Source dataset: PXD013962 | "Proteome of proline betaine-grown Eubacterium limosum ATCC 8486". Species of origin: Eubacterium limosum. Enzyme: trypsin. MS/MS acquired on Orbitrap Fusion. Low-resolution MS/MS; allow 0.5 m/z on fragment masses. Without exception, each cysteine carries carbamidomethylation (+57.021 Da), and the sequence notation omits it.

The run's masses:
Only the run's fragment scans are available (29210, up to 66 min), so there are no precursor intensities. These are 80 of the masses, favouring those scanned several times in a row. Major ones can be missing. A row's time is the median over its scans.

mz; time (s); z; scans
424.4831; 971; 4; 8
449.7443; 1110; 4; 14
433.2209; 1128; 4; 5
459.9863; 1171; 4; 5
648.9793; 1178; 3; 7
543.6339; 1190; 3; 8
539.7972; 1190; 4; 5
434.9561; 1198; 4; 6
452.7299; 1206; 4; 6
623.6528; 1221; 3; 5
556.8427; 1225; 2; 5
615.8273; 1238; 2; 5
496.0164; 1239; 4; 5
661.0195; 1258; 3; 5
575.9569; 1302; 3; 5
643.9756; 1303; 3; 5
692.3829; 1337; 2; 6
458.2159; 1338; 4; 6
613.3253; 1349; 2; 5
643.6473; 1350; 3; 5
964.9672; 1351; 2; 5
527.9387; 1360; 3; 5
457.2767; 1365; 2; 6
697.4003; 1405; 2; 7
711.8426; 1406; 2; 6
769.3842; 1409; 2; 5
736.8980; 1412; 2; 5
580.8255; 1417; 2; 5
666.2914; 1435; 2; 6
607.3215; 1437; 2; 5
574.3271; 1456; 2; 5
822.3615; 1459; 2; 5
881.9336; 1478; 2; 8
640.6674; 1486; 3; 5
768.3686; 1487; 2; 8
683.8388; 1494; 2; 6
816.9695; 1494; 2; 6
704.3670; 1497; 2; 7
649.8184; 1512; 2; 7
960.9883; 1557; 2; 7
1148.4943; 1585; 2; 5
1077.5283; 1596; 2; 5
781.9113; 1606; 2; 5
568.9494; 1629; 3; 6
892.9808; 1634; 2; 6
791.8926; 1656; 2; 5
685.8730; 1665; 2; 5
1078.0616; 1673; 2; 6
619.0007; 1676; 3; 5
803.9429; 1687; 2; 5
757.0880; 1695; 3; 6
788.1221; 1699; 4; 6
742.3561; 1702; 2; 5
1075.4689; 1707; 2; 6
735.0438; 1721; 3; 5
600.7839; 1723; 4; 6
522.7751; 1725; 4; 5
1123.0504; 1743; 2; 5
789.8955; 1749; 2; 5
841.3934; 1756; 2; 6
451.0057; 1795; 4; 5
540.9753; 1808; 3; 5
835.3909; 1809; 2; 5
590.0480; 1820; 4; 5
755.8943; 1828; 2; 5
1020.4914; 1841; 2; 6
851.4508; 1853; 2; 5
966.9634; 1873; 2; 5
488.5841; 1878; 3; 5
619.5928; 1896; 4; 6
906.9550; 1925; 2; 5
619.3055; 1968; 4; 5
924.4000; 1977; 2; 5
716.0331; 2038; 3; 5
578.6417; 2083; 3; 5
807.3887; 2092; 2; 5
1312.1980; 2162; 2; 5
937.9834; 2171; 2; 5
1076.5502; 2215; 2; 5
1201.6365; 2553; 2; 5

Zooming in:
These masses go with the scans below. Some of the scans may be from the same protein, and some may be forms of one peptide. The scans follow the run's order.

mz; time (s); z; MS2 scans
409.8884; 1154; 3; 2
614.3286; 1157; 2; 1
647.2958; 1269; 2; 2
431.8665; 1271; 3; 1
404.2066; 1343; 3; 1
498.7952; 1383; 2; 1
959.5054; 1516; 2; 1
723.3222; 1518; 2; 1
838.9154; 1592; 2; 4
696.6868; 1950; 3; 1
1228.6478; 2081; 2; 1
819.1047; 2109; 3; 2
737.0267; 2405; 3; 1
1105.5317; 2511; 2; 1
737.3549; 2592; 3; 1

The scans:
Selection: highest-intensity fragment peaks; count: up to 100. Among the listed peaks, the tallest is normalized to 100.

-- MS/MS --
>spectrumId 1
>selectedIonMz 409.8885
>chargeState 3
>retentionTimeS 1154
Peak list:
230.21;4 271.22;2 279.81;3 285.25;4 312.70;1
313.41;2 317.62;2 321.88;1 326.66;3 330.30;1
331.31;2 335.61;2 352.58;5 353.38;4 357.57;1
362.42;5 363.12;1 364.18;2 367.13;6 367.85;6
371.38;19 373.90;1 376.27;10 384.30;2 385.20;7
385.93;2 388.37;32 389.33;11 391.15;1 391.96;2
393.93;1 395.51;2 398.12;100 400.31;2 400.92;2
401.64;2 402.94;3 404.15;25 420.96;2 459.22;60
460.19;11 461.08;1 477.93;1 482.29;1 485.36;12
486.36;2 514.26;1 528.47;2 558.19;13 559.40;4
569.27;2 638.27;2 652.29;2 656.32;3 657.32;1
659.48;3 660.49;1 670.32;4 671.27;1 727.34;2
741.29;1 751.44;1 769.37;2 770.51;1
Potential peptides:
1. LCHASTVAGLAK: 99%
Protein: Formate dehydrogenase subunit alpha (B2M23_12645, A0AAC9QV84)
Assignments: 230.21 = y5^2; 279.81 = y6^2; 285.25 = b5^2; 371.38 = y4-NH3; 376.27 = b7-H2O^2; 385.20 = b7^2; 388.37 = y4; 389.33 = y4 iso1; 404.15 = precursor-H2O^3; 459.22 = y5; 460.19 = y5 iso1; 558.19 = y11^2 or y6; 569.27 = b5; 652.29 = b6-H2O; 659.48 = y7; 660.49 = y7 iso1; 670.32 = b6; 671.27 = b6 iso1; 769.37 = b7; 770.51 = b7 iso1

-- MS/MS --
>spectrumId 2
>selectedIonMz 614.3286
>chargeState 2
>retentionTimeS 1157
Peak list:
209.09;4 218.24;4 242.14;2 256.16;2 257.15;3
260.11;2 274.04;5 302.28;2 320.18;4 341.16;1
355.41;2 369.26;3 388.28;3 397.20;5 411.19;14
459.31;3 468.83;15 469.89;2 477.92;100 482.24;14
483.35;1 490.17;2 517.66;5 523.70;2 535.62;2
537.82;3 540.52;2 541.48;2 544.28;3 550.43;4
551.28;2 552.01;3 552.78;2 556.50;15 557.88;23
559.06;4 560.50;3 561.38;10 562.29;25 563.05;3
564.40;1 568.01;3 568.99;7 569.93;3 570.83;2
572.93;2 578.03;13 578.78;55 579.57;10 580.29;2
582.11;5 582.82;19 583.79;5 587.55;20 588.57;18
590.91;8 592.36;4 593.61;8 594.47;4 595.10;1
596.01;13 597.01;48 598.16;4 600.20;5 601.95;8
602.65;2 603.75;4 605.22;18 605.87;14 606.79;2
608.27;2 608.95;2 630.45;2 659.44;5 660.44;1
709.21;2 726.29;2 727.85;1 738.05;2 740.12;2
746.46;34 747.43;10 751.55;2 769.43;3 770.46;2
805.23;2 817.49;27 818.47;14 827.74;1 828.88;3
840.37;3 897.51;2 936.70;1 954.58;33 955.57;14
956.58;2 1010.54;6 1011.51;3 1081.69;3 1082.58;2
Same neutral mass as scan 1, at another charge and at about the same time. The peaks in common include scan 1's b7, y4, y5 and y7.
Potential peptides:
1. LCHASTVAGLAK: 99%
Protein: Formate dehydrogenase subunit alpha (B2M23_12645, A0AAC9QV84)
Assignments: 218.24 = y2; 274.04 = b2; 388.28 = y4; 411.19 = b3; 459.31 = y5; 468.83 = y10-H2O^2; 477.92 = y10^2; 482.24 = b4; 483.35 = b4 iso1; 557.88 = y11^2; 605.22 = precursor-H2O^2; 659.44 = y7; 660.44 = y7 iso1; 746.46 = y8; 747.43 = y8 iso1; 769.43 = b7; 817.49 = y9; 818.47 = y9 iso1; 840.37 = b8; 897.51 = b9; 954.58 = y10; 955.57 = y10 iso1; 1010.54 = b10; 1011.51 = b10 iso1; 1081.69 = b11; 1082.58 = b11 iso1

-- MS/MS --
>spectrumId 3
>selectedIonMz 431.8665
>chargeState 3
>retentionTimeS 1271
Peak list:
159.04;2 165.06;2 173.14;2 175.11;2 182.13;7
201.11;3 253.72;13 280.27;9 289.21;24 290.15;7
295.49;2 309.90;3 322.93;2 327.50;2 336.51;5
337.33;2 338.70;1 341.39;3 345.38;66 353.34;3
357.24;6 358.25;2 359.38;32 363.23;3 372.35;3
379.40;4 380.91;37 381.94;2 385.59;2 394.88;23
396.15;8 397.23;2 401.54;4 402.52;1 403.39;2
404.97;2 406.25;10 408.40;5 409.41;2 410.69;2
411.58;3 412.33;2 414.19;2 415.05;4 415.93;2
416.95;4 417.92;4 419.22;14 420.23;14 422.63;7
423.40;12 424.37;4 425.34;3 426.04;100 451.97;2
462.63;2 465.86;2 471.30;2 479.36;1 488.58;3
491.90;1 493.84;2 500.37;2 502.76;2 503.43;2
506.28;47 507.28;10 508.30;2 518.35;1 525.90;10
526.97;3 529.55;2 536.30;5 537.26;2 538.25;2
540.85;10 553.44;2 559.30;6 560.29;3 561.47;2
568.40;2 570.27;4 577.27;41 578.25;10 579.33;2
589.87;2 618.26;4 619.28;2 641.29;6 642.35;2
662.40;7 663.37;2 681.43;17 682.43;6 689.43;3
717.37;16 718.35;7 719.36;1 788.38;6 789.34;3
Potential peptides:
1. FAHDFVASEDR: 99%
Protein: Formate dehydrogenase subunit alpha (B2M23_12645, A0AAC9QV84)
Assignments: 253.72 = y4^2; 280.27 = y5-H2O^2; 289.21 = y5^2; 359.38 = b6^2; 394.88 = b7^2; 419.22 = y3; 426.04 = precursor-H2O^3; 502.76 = b9^2; 506.28 = y4; 507.28 = y4 iso1; 577.27 = y5; 578.25 = y5 iso1; 618.26 = b5; 619.28 = b5 iso1; 717.37 = b6; 718.35 = b6 iso1; 788.38 = b7; 789.34 = b7 iso1

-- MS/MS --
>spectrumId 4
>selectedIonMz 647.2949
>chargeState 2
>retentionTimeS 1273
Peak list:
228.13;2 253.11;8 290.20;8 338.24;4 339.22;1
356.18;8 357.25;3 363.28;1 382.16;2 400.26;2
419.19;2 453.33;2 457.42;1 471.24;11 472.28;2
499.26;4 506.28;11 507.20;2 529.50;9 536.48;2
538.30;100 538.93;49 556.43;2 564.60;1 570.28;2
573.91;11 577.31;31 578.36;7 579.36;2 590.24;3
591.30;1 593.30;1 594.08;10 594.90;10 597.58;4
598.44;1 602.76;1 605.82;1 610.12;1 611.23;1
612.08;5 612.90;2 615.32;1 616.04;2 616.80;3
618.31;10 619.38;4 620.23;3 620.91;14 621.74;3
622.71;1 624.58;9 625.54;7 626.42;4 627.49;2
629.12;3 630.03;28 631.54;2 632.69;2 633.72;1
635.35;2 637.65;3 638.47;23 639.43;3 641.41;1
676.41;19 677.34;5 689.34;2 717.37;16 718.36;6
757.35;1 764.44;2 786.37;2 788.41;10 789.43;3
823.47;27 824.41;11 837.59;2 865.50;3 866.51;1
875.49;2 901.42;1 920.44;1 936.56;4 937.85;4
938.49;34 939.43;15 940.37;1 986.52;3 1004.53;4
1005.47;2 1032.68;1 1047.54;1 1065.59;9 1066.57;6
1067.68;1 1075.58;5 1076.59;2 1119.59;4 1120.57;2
The same neutral mass as scan 3, at another charge and at about the same time. The peaks in common include scan 3's b5, b6, b7, y3, y4 and y5.
Potential peptides:
1. FAHDFVASEDR: 99%
Protein: Formate dehydrogenase subunit alpha (B2M23_12645, A0AAC9QV84)
Assignments: 290.20 = y2; 338.24 = b3-H2O; 356.18 = b3; 357.25 = b3 iso1; 419.19 = y3; 471.24 = b4; 472.28 = b4 iso1; 506.28 = y4; 507.20 = y4 iso1; 529.50 = y9-H2O^2; 538.30 = y9^2; 573.91 = y10^2; 577.31 = y5; 578.36 = y5 iso1; 618.31 = b5; 619.38 = b5 iso1; 638.47 = precursor-H2O^2; 676.41 = y6; 677.34 = y6 iso1; 689.34 = a6; 717.37 = b6; 718.36 = b6 iso1; 788.41 = b7; 789.43 = b7 iso1; 823.47 = y7; 824.41 = y7 iso1; 875.49 = b8; 938.49 = y8; 939.43 = y8 iso1; 986.52 = b9-H2O; 1004.53 = b9; 1005.47 = b9 iso1; 1075.58 = y9; 1076.59 = y9 iso1; 1119.59 = b10; 1120.57 = b10 iso1

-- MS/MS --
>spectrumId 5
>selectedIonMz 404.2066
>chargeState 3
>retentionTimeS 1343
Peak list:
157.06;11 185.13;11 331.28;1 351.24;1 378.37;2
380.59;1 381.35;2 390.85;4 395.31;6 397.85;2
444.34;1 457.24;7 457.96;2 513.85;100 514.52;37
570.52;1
Potential peptides:
1. AILDEHLEDR: 90%
Protein: Formate dehydrogenase subunit alpha (B2M23_12645, A0AAC9QV84)
Assignments: 157.06 = a2 or y1-H2O; 185.13 = b2; 390.85 = y6-H2O^2; 395.31 = b4-H2O; 457.24 = y7^2; 513.85 = y8^2

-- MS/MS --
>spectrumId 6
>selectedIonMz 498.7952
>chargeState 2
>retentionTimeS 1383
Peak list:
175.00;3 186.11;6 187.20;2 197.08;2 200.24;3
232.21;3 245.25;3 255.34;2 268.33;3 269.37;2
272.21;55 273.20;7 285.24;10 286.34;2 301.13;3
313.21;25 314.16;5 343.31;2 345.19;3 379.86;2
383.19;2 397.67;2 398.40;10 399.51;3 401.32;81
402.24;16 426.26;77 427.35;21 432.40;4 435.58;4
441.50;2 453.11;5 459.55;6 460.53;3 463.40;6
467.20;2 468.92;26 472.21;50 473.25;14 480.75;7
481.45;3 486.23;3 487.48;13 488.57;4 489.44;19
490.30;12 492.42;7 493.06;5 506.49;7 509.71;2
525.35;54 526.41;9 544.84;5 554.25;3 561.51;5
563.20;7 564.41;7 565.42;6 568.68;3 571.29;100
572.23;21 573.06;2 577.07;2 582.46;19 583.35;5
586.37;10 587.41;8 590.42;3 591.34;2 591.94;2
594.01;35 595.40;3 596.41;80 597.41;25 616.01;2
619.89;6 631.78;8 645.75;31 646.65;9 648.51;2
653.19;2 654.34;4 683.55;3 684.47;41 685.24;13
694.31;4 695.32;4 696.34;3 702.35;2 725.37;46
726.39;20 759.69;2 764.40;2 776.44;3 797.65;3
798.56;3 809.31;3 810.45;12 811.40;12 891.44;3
Potential peptides:
1. GAALIVAEPR: 99%
Protein: Formate dehydrogenase subunit alpha (B2M23_12645, A0AAC9QV84)
Assignments: 272.21 = y2; 285.24 = a4; 313.21 = b4; 383.19 = y3-H2O; 401.32 = y3; 402.24 = y3 iso1; 426.26 = b5; 427.35 = b5 iso1; 472.21 = y4; 473.25 = y4 iso1; 525.35 = b6; 526.41 = b6 iso1; 571.29 = y5; 572.23 = y5 iso1; 596.41 = b7; 597.41 = b7 iso1; 684.47 = y6; 725.37 = b8; 726.39 = b8 iso1

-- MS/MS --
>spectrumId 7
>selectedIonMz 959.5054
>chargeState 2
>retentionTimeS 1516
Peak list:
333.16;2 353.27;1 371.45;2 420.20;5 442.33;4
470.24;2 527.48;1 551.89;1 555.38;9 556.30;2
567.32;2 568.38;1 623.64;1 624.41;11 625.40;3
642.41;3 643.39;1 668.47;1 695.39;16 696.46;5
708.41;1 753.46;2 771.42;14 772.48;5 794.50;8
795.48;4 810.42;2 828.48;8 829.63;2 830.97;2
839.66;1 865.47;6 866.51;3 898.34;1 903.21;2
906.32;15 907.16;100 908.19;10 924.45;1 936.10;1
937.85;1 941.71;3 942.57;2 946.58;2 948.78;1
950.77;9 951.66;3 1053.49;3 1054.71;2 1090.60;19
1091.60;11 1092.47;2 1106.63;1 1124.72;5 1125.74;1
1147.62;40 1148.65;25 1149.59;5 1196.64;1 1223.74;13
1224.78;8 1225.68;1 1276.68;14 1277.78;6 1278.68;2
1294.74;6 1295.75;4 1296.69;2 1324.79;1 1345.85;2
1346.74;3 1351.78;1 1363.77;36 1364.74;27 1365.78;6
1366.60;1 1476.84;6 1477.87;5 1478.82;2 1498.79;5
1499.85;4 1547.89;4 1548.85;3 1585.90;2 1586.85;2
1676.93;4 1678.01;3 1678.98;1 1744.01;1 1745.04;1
Potential peptides:
1. LKEAISEGPQAVAGFSSAR: 99%
Protein: Formate dehydrogenase subunit alpha (B2M23_12645, A0AAC9QV84)
Assignments: 420.20 = y4; 442.33 = b4; 555.38 = b5; 556.30 = b5 iso1; 567.32 = y5; 568.38 = y5 iso1; 624.41 = b6-H2O or y6; 642.41 = b6; 643.39 = b6 iso1; 695.39 = y7; 696.46 = y7 iso1; 753.46 = b7-H2O; 771.42 = b7; 772.48 = b7 iso1; 794.50 = y8; 795.48 = y8 iso1; 828.48 = b8; 829.63 = b8 iso1; 865.47 = y9; 866.51 = y9 iso1; 903.21 = y18^2; 950.77 = precursor-H2O^2; 1053.49 = b10; 1090.60 = y11; 1091.60 = y11 iso1; 1124.72 = b11; 1125.74 = b11 iso1; 1147.62 = y12; 1148.65 = y12 iso1; 1223.74 = b12; 1224.78 = b12 iso1; 1276.68 = y13; 1294.74 = b13; 1295.75 = b13 iso1; 1346.74 = y14-NH3; 1351.78 = b14; 1363.77 = y14; 1364.74 = y14 iso1; 1476.84 = y15; 1477.87 = y15 iso1; 1498.79 = b15; 1499.85 = b15 iso1; 1547.89 = y16; 1548.85 = y16 iso1; 1585.90 = b16; 1586.85 = b16 iso1; 1676.93 = y17; 1678.01 = y17 iso1

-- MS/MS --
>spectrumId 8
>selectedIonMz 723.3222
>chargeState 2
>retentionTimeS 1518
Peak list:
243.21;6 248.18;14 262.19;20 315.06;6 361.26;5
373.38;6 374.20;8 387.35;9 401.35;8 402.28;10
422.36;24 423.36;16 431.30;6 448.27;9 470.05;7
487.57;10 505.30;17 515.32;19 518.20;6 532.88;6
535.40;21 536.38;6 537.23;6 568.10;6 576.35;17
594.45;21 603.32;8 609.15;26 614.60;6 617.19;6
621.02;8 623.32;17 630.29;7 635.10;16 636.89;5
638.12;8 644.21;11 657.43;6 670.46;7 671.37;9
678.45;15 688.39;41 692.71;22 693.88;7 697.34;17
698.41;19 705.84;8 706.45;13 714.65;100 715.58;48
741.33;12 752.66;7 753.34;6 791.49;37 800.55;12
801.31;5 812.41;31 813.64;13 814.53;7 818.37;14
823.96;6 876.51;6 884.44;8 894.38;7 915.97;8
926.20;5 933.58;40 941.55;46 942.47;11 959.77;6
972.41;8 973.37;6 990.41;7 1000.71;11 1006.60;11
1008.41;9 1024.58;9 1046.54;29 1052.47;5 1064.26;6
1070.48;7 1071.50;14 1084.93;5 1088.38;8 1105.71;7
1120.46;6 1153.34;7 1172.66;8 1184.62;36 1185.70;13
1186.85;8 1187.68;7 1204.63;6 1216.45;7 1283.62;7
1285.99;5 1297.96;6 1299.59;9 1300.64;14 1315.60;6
Potential peptides:
1. CTNEENYLFQK: 99%
Protein: Formate dehydrogenase subunit alpha (B2M23_12645, A0AAC9QV84)
Assignments: 262.19 = b2; 422.36 = y3; 505.30 = b4; 535.40 = y4; 536.38 = y4 iso1; 617.19 = b5-NH3; 698.41 = y5; 714.65 = precursor-H2O^2; 812.41 = y6; 894.38 = b7-NH3; 941.55 = y7; 942.47 = y7 iso1; 1024.58 = b8; 1184.62 = y9; 1185.70 = y9 iso1; 1299.59 = b10

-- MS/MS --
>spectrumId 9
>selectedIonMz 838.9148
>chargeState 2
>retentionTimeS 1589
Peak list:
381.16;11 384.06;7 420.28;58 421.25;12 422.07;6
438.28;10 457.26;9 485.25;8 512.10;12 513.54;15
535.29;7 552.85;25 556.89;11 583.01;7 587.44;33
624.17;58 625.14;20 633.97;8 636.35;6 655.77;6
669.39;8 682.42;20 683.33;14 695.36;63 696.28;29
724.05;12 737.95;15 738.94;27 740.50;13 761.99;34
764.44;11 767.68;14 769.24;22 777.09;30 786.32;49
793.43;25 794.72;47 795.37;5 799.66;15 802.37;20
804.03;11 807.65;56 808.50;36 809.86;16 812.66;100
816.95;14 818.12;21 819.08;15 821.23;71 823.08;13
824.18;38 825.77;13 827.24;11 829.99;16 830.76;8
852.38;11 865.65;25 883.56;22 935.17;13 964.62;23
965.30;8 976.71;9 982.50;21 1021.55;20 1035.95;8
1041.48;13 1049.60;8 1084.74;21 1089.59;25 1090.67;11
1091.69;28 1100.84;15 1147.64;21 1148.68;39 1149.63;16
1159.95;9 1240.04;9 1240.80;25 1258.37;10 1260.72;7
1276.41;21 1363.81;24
Against scan 7, the neutral mass is about 241.18 Da lighter. The peaks in common include scan 7's y4, y7, y8, y9, y12 and y14. Moved by the same mass: scan 7's b8 to 587.44 (b6 here), b10 to 812.66 (b8 here), b11 to 883.56 (b9 here), b12 to 982.50 (b10 here).
Potential peptides:
1. EAISEGPQAVAGFSSAR: 99%
Protein: Formate dehydrogenase subunit alpha (B2M23_12645, A0AAC9QV84)
Assignments: 420.28 = y4; 421.25 = y4 iso1; 587.44 = b6; 624.17 = y6; 625.14 = y6 iso1; 695.36 = y7; 696.28 = y7 iso1; 794.72 = y8; 795.37 = b8-NH3; 812.66 = b8; 829.99 = precursor-H2O^2; 865.65 = y9; 883.56 = b9; 964.62 = b10-H2O; 982.50 = b10; 1147.64 = y12; 1240.80 = b13-NH3; 1363.81 = y14

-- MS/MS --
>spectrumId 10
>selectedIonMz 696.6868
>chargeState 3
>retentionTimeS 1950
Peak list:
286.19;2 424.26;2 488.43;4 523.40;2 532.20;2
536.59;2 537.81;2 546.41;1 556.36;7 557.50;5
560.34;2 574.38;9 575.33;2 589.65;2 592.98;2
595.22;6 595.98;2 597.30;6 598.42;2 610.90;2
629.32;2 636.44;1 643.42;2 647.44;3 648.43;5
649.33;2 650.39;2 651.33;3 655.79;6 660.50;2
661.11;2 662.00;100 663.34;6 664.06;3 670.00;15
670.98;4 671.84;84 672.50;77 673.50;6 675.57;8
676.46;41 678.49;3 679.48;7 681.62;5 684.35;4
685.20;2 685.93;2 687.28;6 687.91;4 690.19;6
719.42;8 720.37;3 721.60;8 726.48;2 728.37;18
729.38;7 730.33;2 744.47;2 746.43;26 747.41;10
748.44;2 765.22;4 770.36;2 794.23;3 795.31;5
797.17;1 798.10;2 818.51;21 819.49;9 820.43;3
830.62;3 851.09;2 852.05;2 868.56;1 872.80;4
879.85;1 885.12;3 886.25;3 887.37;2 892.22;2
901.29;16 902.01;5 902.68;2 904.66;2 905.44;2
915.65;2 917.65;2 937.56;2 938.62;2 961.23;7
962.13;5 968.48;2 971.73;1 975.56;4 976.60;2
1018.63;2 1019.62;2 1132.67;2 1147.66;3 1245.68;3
Potential peptides:
1. ITDVMSVPGNVNNN(deam)LLCVK: 75%
2. none of these: 25%
Protein: Formate dehydrogenase subunit alpha (B2M23_12645, A0AAC9QV84), if the peptide is right
Assignments: 537.81 = y9^2; 560.34 = b5; 647.44 = b6; 721.60 = y13^2; 728.37 = b7-H2O; 746.43 = b7; 830.62 = y15^2; 975.56 = y8; 976.60 = y8 iso1; 1245.68 = y11

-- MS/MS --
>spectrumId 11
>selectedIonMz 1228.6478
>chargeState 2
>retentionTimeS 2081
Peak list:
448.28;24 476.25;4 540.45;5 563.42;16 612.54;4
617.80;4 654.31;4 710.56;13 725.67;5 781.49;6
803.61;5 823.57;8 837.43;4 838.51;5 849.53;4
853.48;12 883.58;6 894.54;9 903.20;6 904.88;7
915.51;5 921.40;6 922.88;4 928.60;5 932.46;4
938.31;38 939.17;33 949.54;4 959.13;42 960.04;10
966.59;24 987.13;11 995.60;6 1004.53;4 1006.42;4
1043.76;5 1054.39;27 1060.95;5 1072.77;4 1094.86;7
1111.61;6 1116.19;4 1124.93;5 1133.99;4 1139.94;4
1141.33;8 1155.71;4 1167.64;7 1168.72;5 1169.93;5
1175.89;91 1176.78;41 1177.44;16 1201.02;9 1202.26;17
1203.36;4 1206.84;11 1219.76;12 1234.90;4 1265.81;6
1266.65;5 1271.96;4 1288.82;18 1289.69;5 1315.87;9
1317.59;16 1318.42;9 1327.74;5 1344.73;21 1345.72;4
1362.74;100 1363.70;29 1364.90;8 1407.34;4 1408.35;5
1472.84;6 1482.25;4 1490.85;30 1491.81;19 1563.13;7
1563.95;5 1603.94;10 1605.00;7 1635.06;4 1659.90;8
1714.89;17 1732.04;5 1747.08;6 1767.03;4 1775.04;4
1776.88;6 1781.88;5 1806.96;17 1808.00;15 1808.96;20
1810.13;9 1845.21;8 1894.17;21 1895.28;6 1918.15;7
Potential peptides:
1. YADVYLQIKPGTNVALFN(deam)GLMK: 95%
Protein: Formate dehydrogenase subunit alpha (B2M23_12645, A0AAC9QV84)
Assignments: 448.28 = y4; 563.42 = y5; 710.56 = y6; 823.57 = y7; 853.48 = b7; 894.54 = y8; 949.54 = b8-NH3; 966.59 = b8; 1054.39 = y19^2; 1219.76 = precursor-H2O^2; 1265.81 = y12; 1266.65 = y12 iso1; 1344.73 = y13-H2O; 1362.74 = y13; 1363.70 = y13 iso1; 1472.84 = y14-H2O; 1490.85 = y14; 1491.81 = y14 iso1; 1603.94 = y15; 1605.00 = y15 iso1; 1732.04 = y16; 1747.08 = b16; 1845.21 = y17; 1894.17 = b17; 1895.28 = b17 iso1

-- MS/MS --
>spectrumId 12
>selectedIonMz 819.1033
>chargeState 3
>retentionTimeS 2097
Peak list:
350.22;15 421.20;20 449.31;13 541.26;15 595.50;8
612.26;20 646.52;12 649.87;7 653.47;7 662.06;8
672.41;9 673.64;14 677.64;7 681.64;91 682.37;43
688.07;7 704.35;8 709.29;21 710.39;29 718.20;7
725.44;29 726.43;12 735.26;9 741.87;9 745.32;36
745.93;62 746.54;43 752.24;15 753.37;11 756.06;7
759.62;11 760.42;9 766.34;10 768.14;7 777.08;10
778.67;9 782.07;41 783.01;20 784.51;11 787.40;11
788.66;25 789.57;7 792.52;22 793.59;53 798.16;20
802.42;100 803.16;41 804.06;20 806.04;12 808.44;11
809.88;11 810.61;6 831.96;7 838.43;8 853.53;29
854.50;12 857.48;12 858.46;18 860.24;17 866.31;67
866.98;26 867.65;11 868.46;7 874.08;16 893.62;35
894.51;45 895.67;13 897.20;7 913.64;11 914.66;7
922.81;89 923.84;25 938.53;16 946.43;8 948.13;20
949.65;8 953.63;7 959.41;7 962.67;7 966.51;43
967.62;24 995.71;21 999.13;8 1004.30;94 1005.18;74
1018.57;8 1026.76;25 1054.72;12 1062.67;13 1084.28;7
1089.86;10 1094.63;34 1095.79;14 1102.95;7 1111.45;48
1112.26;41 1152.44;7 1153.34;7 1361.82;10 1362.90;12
Potential peptides:
1. YADVYLQIKPGTNVALFNGLMK: 99%
Protein: Formate dehydrogenase subunit alpha (B2M23_12645, A0AAC9QV84)
Assignments: 350.22 = b3; 449.31 = b4; 595.50 = y11-H2O^2; 612.26 = b5; 681.64 = y13^2; 725.44 = b6; 726.43 = b6 iso1; 745.32 = y14^2; 782.07 = b14^2; 802.42 = y15^2; 853.53 = b7; 854.50 = b7 iso1; 866.31 = y16^2; 874.08 = b16^2; 893.62 = y8; 922.81 = y17^2; 938.53 = a8 or b17-H2O^2; 966.51 = b8; 967.62 = b8 iso1; 1004.30 = y18^2; 1089.86 = b20^2; 1094.63 = b9; 1095.79 = b9 iso1; 1111.45 = y20^2; 1361.82 = y13

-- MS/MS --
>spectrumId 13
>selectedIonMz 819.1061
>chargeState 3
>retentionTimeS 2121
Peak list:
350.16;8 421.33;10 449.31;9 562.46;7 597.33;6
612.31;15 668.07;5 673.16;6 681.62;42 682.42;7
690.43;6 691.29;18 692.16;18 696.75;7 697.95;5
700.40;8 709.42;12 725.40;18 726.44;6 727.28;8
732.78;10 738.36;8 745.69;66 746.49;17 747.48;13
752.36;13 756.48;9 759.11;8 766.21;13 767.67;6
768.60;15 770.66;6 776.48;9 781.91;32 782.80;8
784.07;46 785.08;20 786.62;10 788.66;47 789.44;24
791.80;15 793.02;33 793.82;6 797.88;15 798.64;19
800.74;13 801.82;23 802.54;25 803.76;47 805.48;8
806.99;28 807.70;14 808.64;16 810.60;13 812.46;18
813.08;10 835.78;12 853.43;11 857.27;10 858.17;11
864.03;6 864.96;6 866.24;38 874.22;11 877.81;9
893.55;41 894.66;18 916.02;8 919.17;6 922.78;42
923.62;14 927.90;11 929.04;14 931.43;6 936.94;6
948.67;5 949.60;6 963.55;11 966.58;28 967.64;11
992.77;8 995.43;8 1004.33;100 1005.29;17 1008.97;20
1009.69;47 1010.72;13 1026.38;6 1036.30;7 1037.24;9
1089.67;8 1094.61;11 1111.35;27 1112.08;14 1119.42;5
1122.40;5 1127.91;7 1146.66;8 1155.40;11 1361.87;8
Same precursor as scan 12 and at about the same time. Recurring here: scan 12's y8, y13, y13^2, y14^2, y16^2, y17^2, y18^2 and y20^2.
Potential peptides:
1. YADVYLQIKPGTNVALFNGLMK: 99%
Protein: Formate dehydrogenase subunit alpha (B2M23_12645, A0AAC9QV84)
Assignments: 350.16 = b3; 449.31 = b4; 562.46 = y5; 612.31 = b5; 681.62 = y13^2; 709.42 = y6; 725.40 = b6; 726.44 = b6 iso1; 732.78 = b13^2; 745.69 = y14^2; 781.91 = b14^2; 805.48 = y7-NH3; 808.64 = b15-H2O^2; 853.43 = b7; 864.96 = b16-H2O^2; 866.24 = y16^2; 874.22 = b16^2; 893.55 = y8; 894.66 = y8 iso1; 922.78 = y17^2; 948.67 = b8-H2O; 949.60 = b8-NH3; 966.58 = b8; 967.64 = b8 iso1; 992.77 = y9; 1004.33 = y18^2; 1094.61 = b9; 1111.35 = y20^2; 1155.40 = b21^2; 1361.87 = y13

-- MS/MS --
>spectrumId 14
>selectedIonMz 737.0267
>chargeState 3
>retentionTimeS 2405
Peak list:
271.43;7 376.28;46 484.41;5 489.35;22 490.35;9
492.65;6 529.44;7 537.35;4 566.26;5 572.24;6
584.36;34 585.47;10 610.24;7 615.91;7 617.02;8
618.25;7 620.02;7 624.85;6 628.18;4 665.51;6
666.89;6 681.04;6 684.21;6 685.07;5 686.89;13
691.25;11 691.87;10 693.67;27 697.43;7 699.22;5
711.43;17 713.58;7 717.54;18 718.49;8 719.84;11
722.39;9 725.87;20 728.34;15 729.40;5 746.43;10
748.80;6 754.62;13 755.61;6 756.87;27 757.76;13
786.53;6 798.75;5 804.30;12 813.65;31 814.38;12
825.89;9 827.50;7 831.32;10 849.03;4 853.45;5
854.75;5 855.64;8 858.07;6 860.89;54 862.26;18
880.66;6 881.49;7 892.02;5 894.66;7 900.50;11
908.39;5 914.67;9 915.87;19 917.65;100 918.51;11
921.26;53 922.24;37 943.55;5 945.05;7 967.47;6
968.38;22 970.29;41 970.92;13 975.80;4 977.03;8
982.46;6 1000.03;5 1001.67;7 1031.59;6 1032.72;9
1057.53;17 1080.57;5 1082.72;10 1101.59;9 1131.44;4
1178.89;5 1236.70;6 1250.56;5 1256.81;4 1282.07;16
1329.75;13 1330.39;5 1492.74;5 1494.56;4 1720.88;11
Potential peptides:
1. NGVLEEATWEEAYDLITQK: 98%
Protein: Formate dehydrogenase subunit alpha (B2M23_12645, A0AAC9QV84)
Assignments: 376.28 = y3; 489.35 = y4; 490.35 = y4 iso1; 584.36 = y5-H2O; 585.47 = y5-H2O iso1; 665.51 = b12^2; 713.58 = b7; 717.54 = y6; 718.49 = y6 iso1; 804.30 = b14^2; 814.38 = b8; 849.03 = y14^2; 860.89 = b15^2; 880.66 = y7; 917.65 = b16^2; 968.38 = b17^2; 970.29 = y16^2; 1080.57 = y9; 1329.75 = b12; 1492.74 = b13; 1720.88 = b15

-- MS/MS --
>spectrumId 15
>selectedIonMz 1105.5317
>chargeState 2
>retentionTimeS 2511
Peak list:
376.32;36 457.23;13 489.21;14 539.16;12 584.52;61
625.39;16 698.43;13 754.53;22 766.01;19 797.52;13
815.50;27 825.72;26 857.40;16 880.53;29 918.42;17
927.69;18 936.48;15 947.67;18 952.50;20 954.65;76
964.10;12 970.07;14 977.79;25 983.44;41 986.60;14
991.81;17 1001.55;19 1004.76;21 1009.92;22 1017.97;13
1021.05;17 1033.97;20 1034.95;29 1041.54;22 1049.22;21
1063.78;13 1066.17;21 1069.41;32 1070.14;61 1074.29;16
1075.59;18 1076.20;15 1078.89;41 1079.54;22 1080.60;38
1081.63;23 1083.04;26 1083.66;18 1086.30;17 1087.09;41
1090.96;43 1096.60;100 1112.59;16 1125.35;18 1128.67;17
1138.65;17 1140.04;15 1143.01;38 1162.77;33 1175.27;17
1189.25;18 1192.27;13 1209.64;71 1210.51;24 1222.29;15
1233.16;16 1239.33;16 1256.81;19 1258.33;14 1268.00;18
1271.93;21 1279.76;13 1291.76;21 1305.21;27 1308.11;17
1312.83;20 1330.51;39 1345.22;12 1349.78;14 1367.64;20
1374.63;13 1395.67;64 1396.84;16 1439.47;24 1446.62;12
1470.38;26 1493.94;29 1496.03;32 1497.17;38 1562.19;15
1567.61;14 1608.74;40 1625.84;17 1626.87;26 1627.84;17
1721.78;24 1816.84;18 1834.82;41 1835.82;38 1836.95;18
Against scan 14, this peptide measures about 0.99 Da heavier. The peaks in common include scan 14's y3, y4, y7, y9 and y16^2.
Potential peptides:
1. N(deam)GVLEEATWEEAYDLITQK: 98%
Protein: Formate dehydrogenase subunit alpha (B2M23_12645, A0AAC9QV84)
Assignments: 376.32 = y3; 489.21 = y4; 625.39 = b6-H2O; 698.43 = y11^2; 797.52 = b8-H2O; 815.50 = b8; 880.53 = y7; 970.07 = y16^2; 983.44 = b9-H2O; 1001.55 = b9; 1080.60 = y9; 1081.63 = y9 iso1; 1096.60 = precursor-H2O^2; 1112.59 = b10-H2O; 1209.64 = y10; 1210.51 = y10 iso1; 1330.51 = b12; 1395.67 = y11; 1396.84 = y11 iso1; 1608.74 = b14; 1721.78 = b15; 1816.84 = b16-H2O; 1834.82 = b16; 1835.82 = b16 iso1

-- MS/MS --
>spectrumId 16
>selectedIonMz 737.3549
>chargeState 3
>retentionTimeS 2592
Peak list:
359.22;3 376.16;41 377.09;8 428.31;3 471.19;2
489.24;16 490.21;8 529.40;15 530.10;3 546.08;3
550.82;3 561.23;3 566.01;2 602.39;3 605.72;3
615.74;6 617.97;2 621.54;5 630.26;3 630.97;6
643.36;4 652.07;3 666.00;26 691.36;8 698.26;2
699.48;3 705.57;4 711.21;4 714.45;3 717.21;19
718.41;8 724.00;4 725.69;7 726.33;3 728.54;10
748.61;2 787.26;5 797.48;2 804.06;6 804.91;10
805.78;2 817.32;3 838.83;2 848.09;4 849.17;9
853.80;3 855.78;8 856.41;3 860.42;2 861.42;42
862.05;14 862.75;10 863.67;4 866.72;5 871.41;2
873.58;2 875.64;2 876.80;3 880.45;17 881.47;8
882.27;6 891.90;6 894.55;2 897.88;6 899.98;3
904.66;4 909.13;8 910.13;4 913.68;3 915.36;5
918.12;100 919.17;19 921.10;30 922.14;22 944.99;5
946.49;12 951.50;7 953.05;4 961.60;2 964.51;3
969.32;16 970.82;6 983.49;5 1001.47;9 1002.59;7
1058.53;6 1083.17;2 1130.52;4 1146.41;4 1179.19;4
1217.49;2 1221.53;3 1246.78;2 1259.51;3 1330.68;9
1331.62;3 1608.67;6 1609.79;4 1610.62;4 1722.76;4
The same neutral mass as scan 15, at another charge. The peaks in common include scan 15's b9, b12, b14, y3, y4, y7 and y11^2.
Potential peptides:
1. N(deam)GVLEEATWEEAYDLITQK: 95%
Protein: Formate dehydrogenase subunit alpha (B2M23_12645, A0AAC9QV84)
Assignments: 376.16 = y3; 377.09 = y3 iso1; 489.24 = y4; 602.39 = y5; 630.26 = b11^2; 643.36 = b6; 666.00 = b12^2; 698.26 = y11^2; 717.21 = y6; 804.91 = b14^2; 849.17 = y14^2; 861.42 = b15^2; 880.45 = y7; 881.47 = y7 iso1; 909.13 = b16-H2O^2; 918.12 = b16^2; 951.50 = y8; 1001.47 = b9; 1002.59 = b9 iso1; 1130.52 = b10; 1259.51 = b11; 1330.68 = b12; 1331.62 = b12 iso1; 1608.67 = b14; 1609.79 = b14 iso1

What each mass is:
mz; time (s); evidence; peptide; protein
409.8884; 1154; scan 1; LCHASTVAGLAK; Formate dehydrogenase subunit alpha (A0AAC9QV84)
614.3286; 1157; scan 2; LCHASTVAGLAK; Formate dehydrogenase subunit alpha (A0AAC9QV84)
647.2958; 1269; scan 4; FAHDFVASEDR; Formate dehydrogenase subunit alpha (A0AAC9QV84)
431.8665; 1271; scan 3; FAHDFVASEDR; Formate dehydrogenase subunit alpha (A0AAC9QV84)
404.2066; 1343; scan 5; AILDEHLEDR; Formate dehydrogenase subunit alpha (A0AAC9QV84)
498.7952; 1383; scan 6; GAALIVAEPR; Formate dehydrogenase subunit alpha (A0AAC9QV84)
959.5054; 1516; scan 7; LKEAISEGPQAVAGFSSAR; Formate dehydrogenase subunit alpha (A0AAC9QV84)
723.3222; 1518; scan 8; CTNEENYLFQK; Formate dehydrogenase subunit alpha (A0AAC9QV84)
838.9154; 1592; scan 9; EAISEGPQAVAGFSSAR; Formate dehydrogenase subunit alpha (A0AAC9QV84)
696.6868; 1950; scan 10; ITDVMSVPGNVNNN(deam)LLCVK (uncertain); Formate dehydrogenase subunit alpha (A0AAC9QV84), if the peptide is right
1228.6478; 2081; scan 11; YADVYLQIKPGTNVALFN(deam)GLMK; Formate dehydrogenase subunit alpha (A0AAC9QV84)
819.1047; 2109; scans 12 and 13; YADVYLQIKPGTNVALFNGLMK; Formate dehydrogenase subunit alpha (A0AAC9QV84)
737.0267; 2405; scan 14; NGVLEEATWEEAYDLITQK; Formate dehydrogenase subunit alpha (A0AAC9QV84)
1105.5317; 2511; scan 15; N(deam)GVLEEATWEEAYDLITQK; Formate dehydrogenase subunit alpha (A0AAC9QV84)
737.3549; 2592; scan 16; N(deam)GVLEEATWEEAYDLITQK; Formate dehydrogenase subunit alpha (A0AAC9QV84)

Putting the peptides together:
- Scans 1, 2, 3, 4, 5, 6, 7, 8, 9, 11, 12, 13, 14, 15 and 16: 9 peptides of Formate dehydrogenase subunit alpha (B2M23_12645, A0AAC9QV84). These scans cover residues 266-276, 285-333, 350-361, 406-415 and 422-453 of its 895 residues. Scan 10 may belong here too.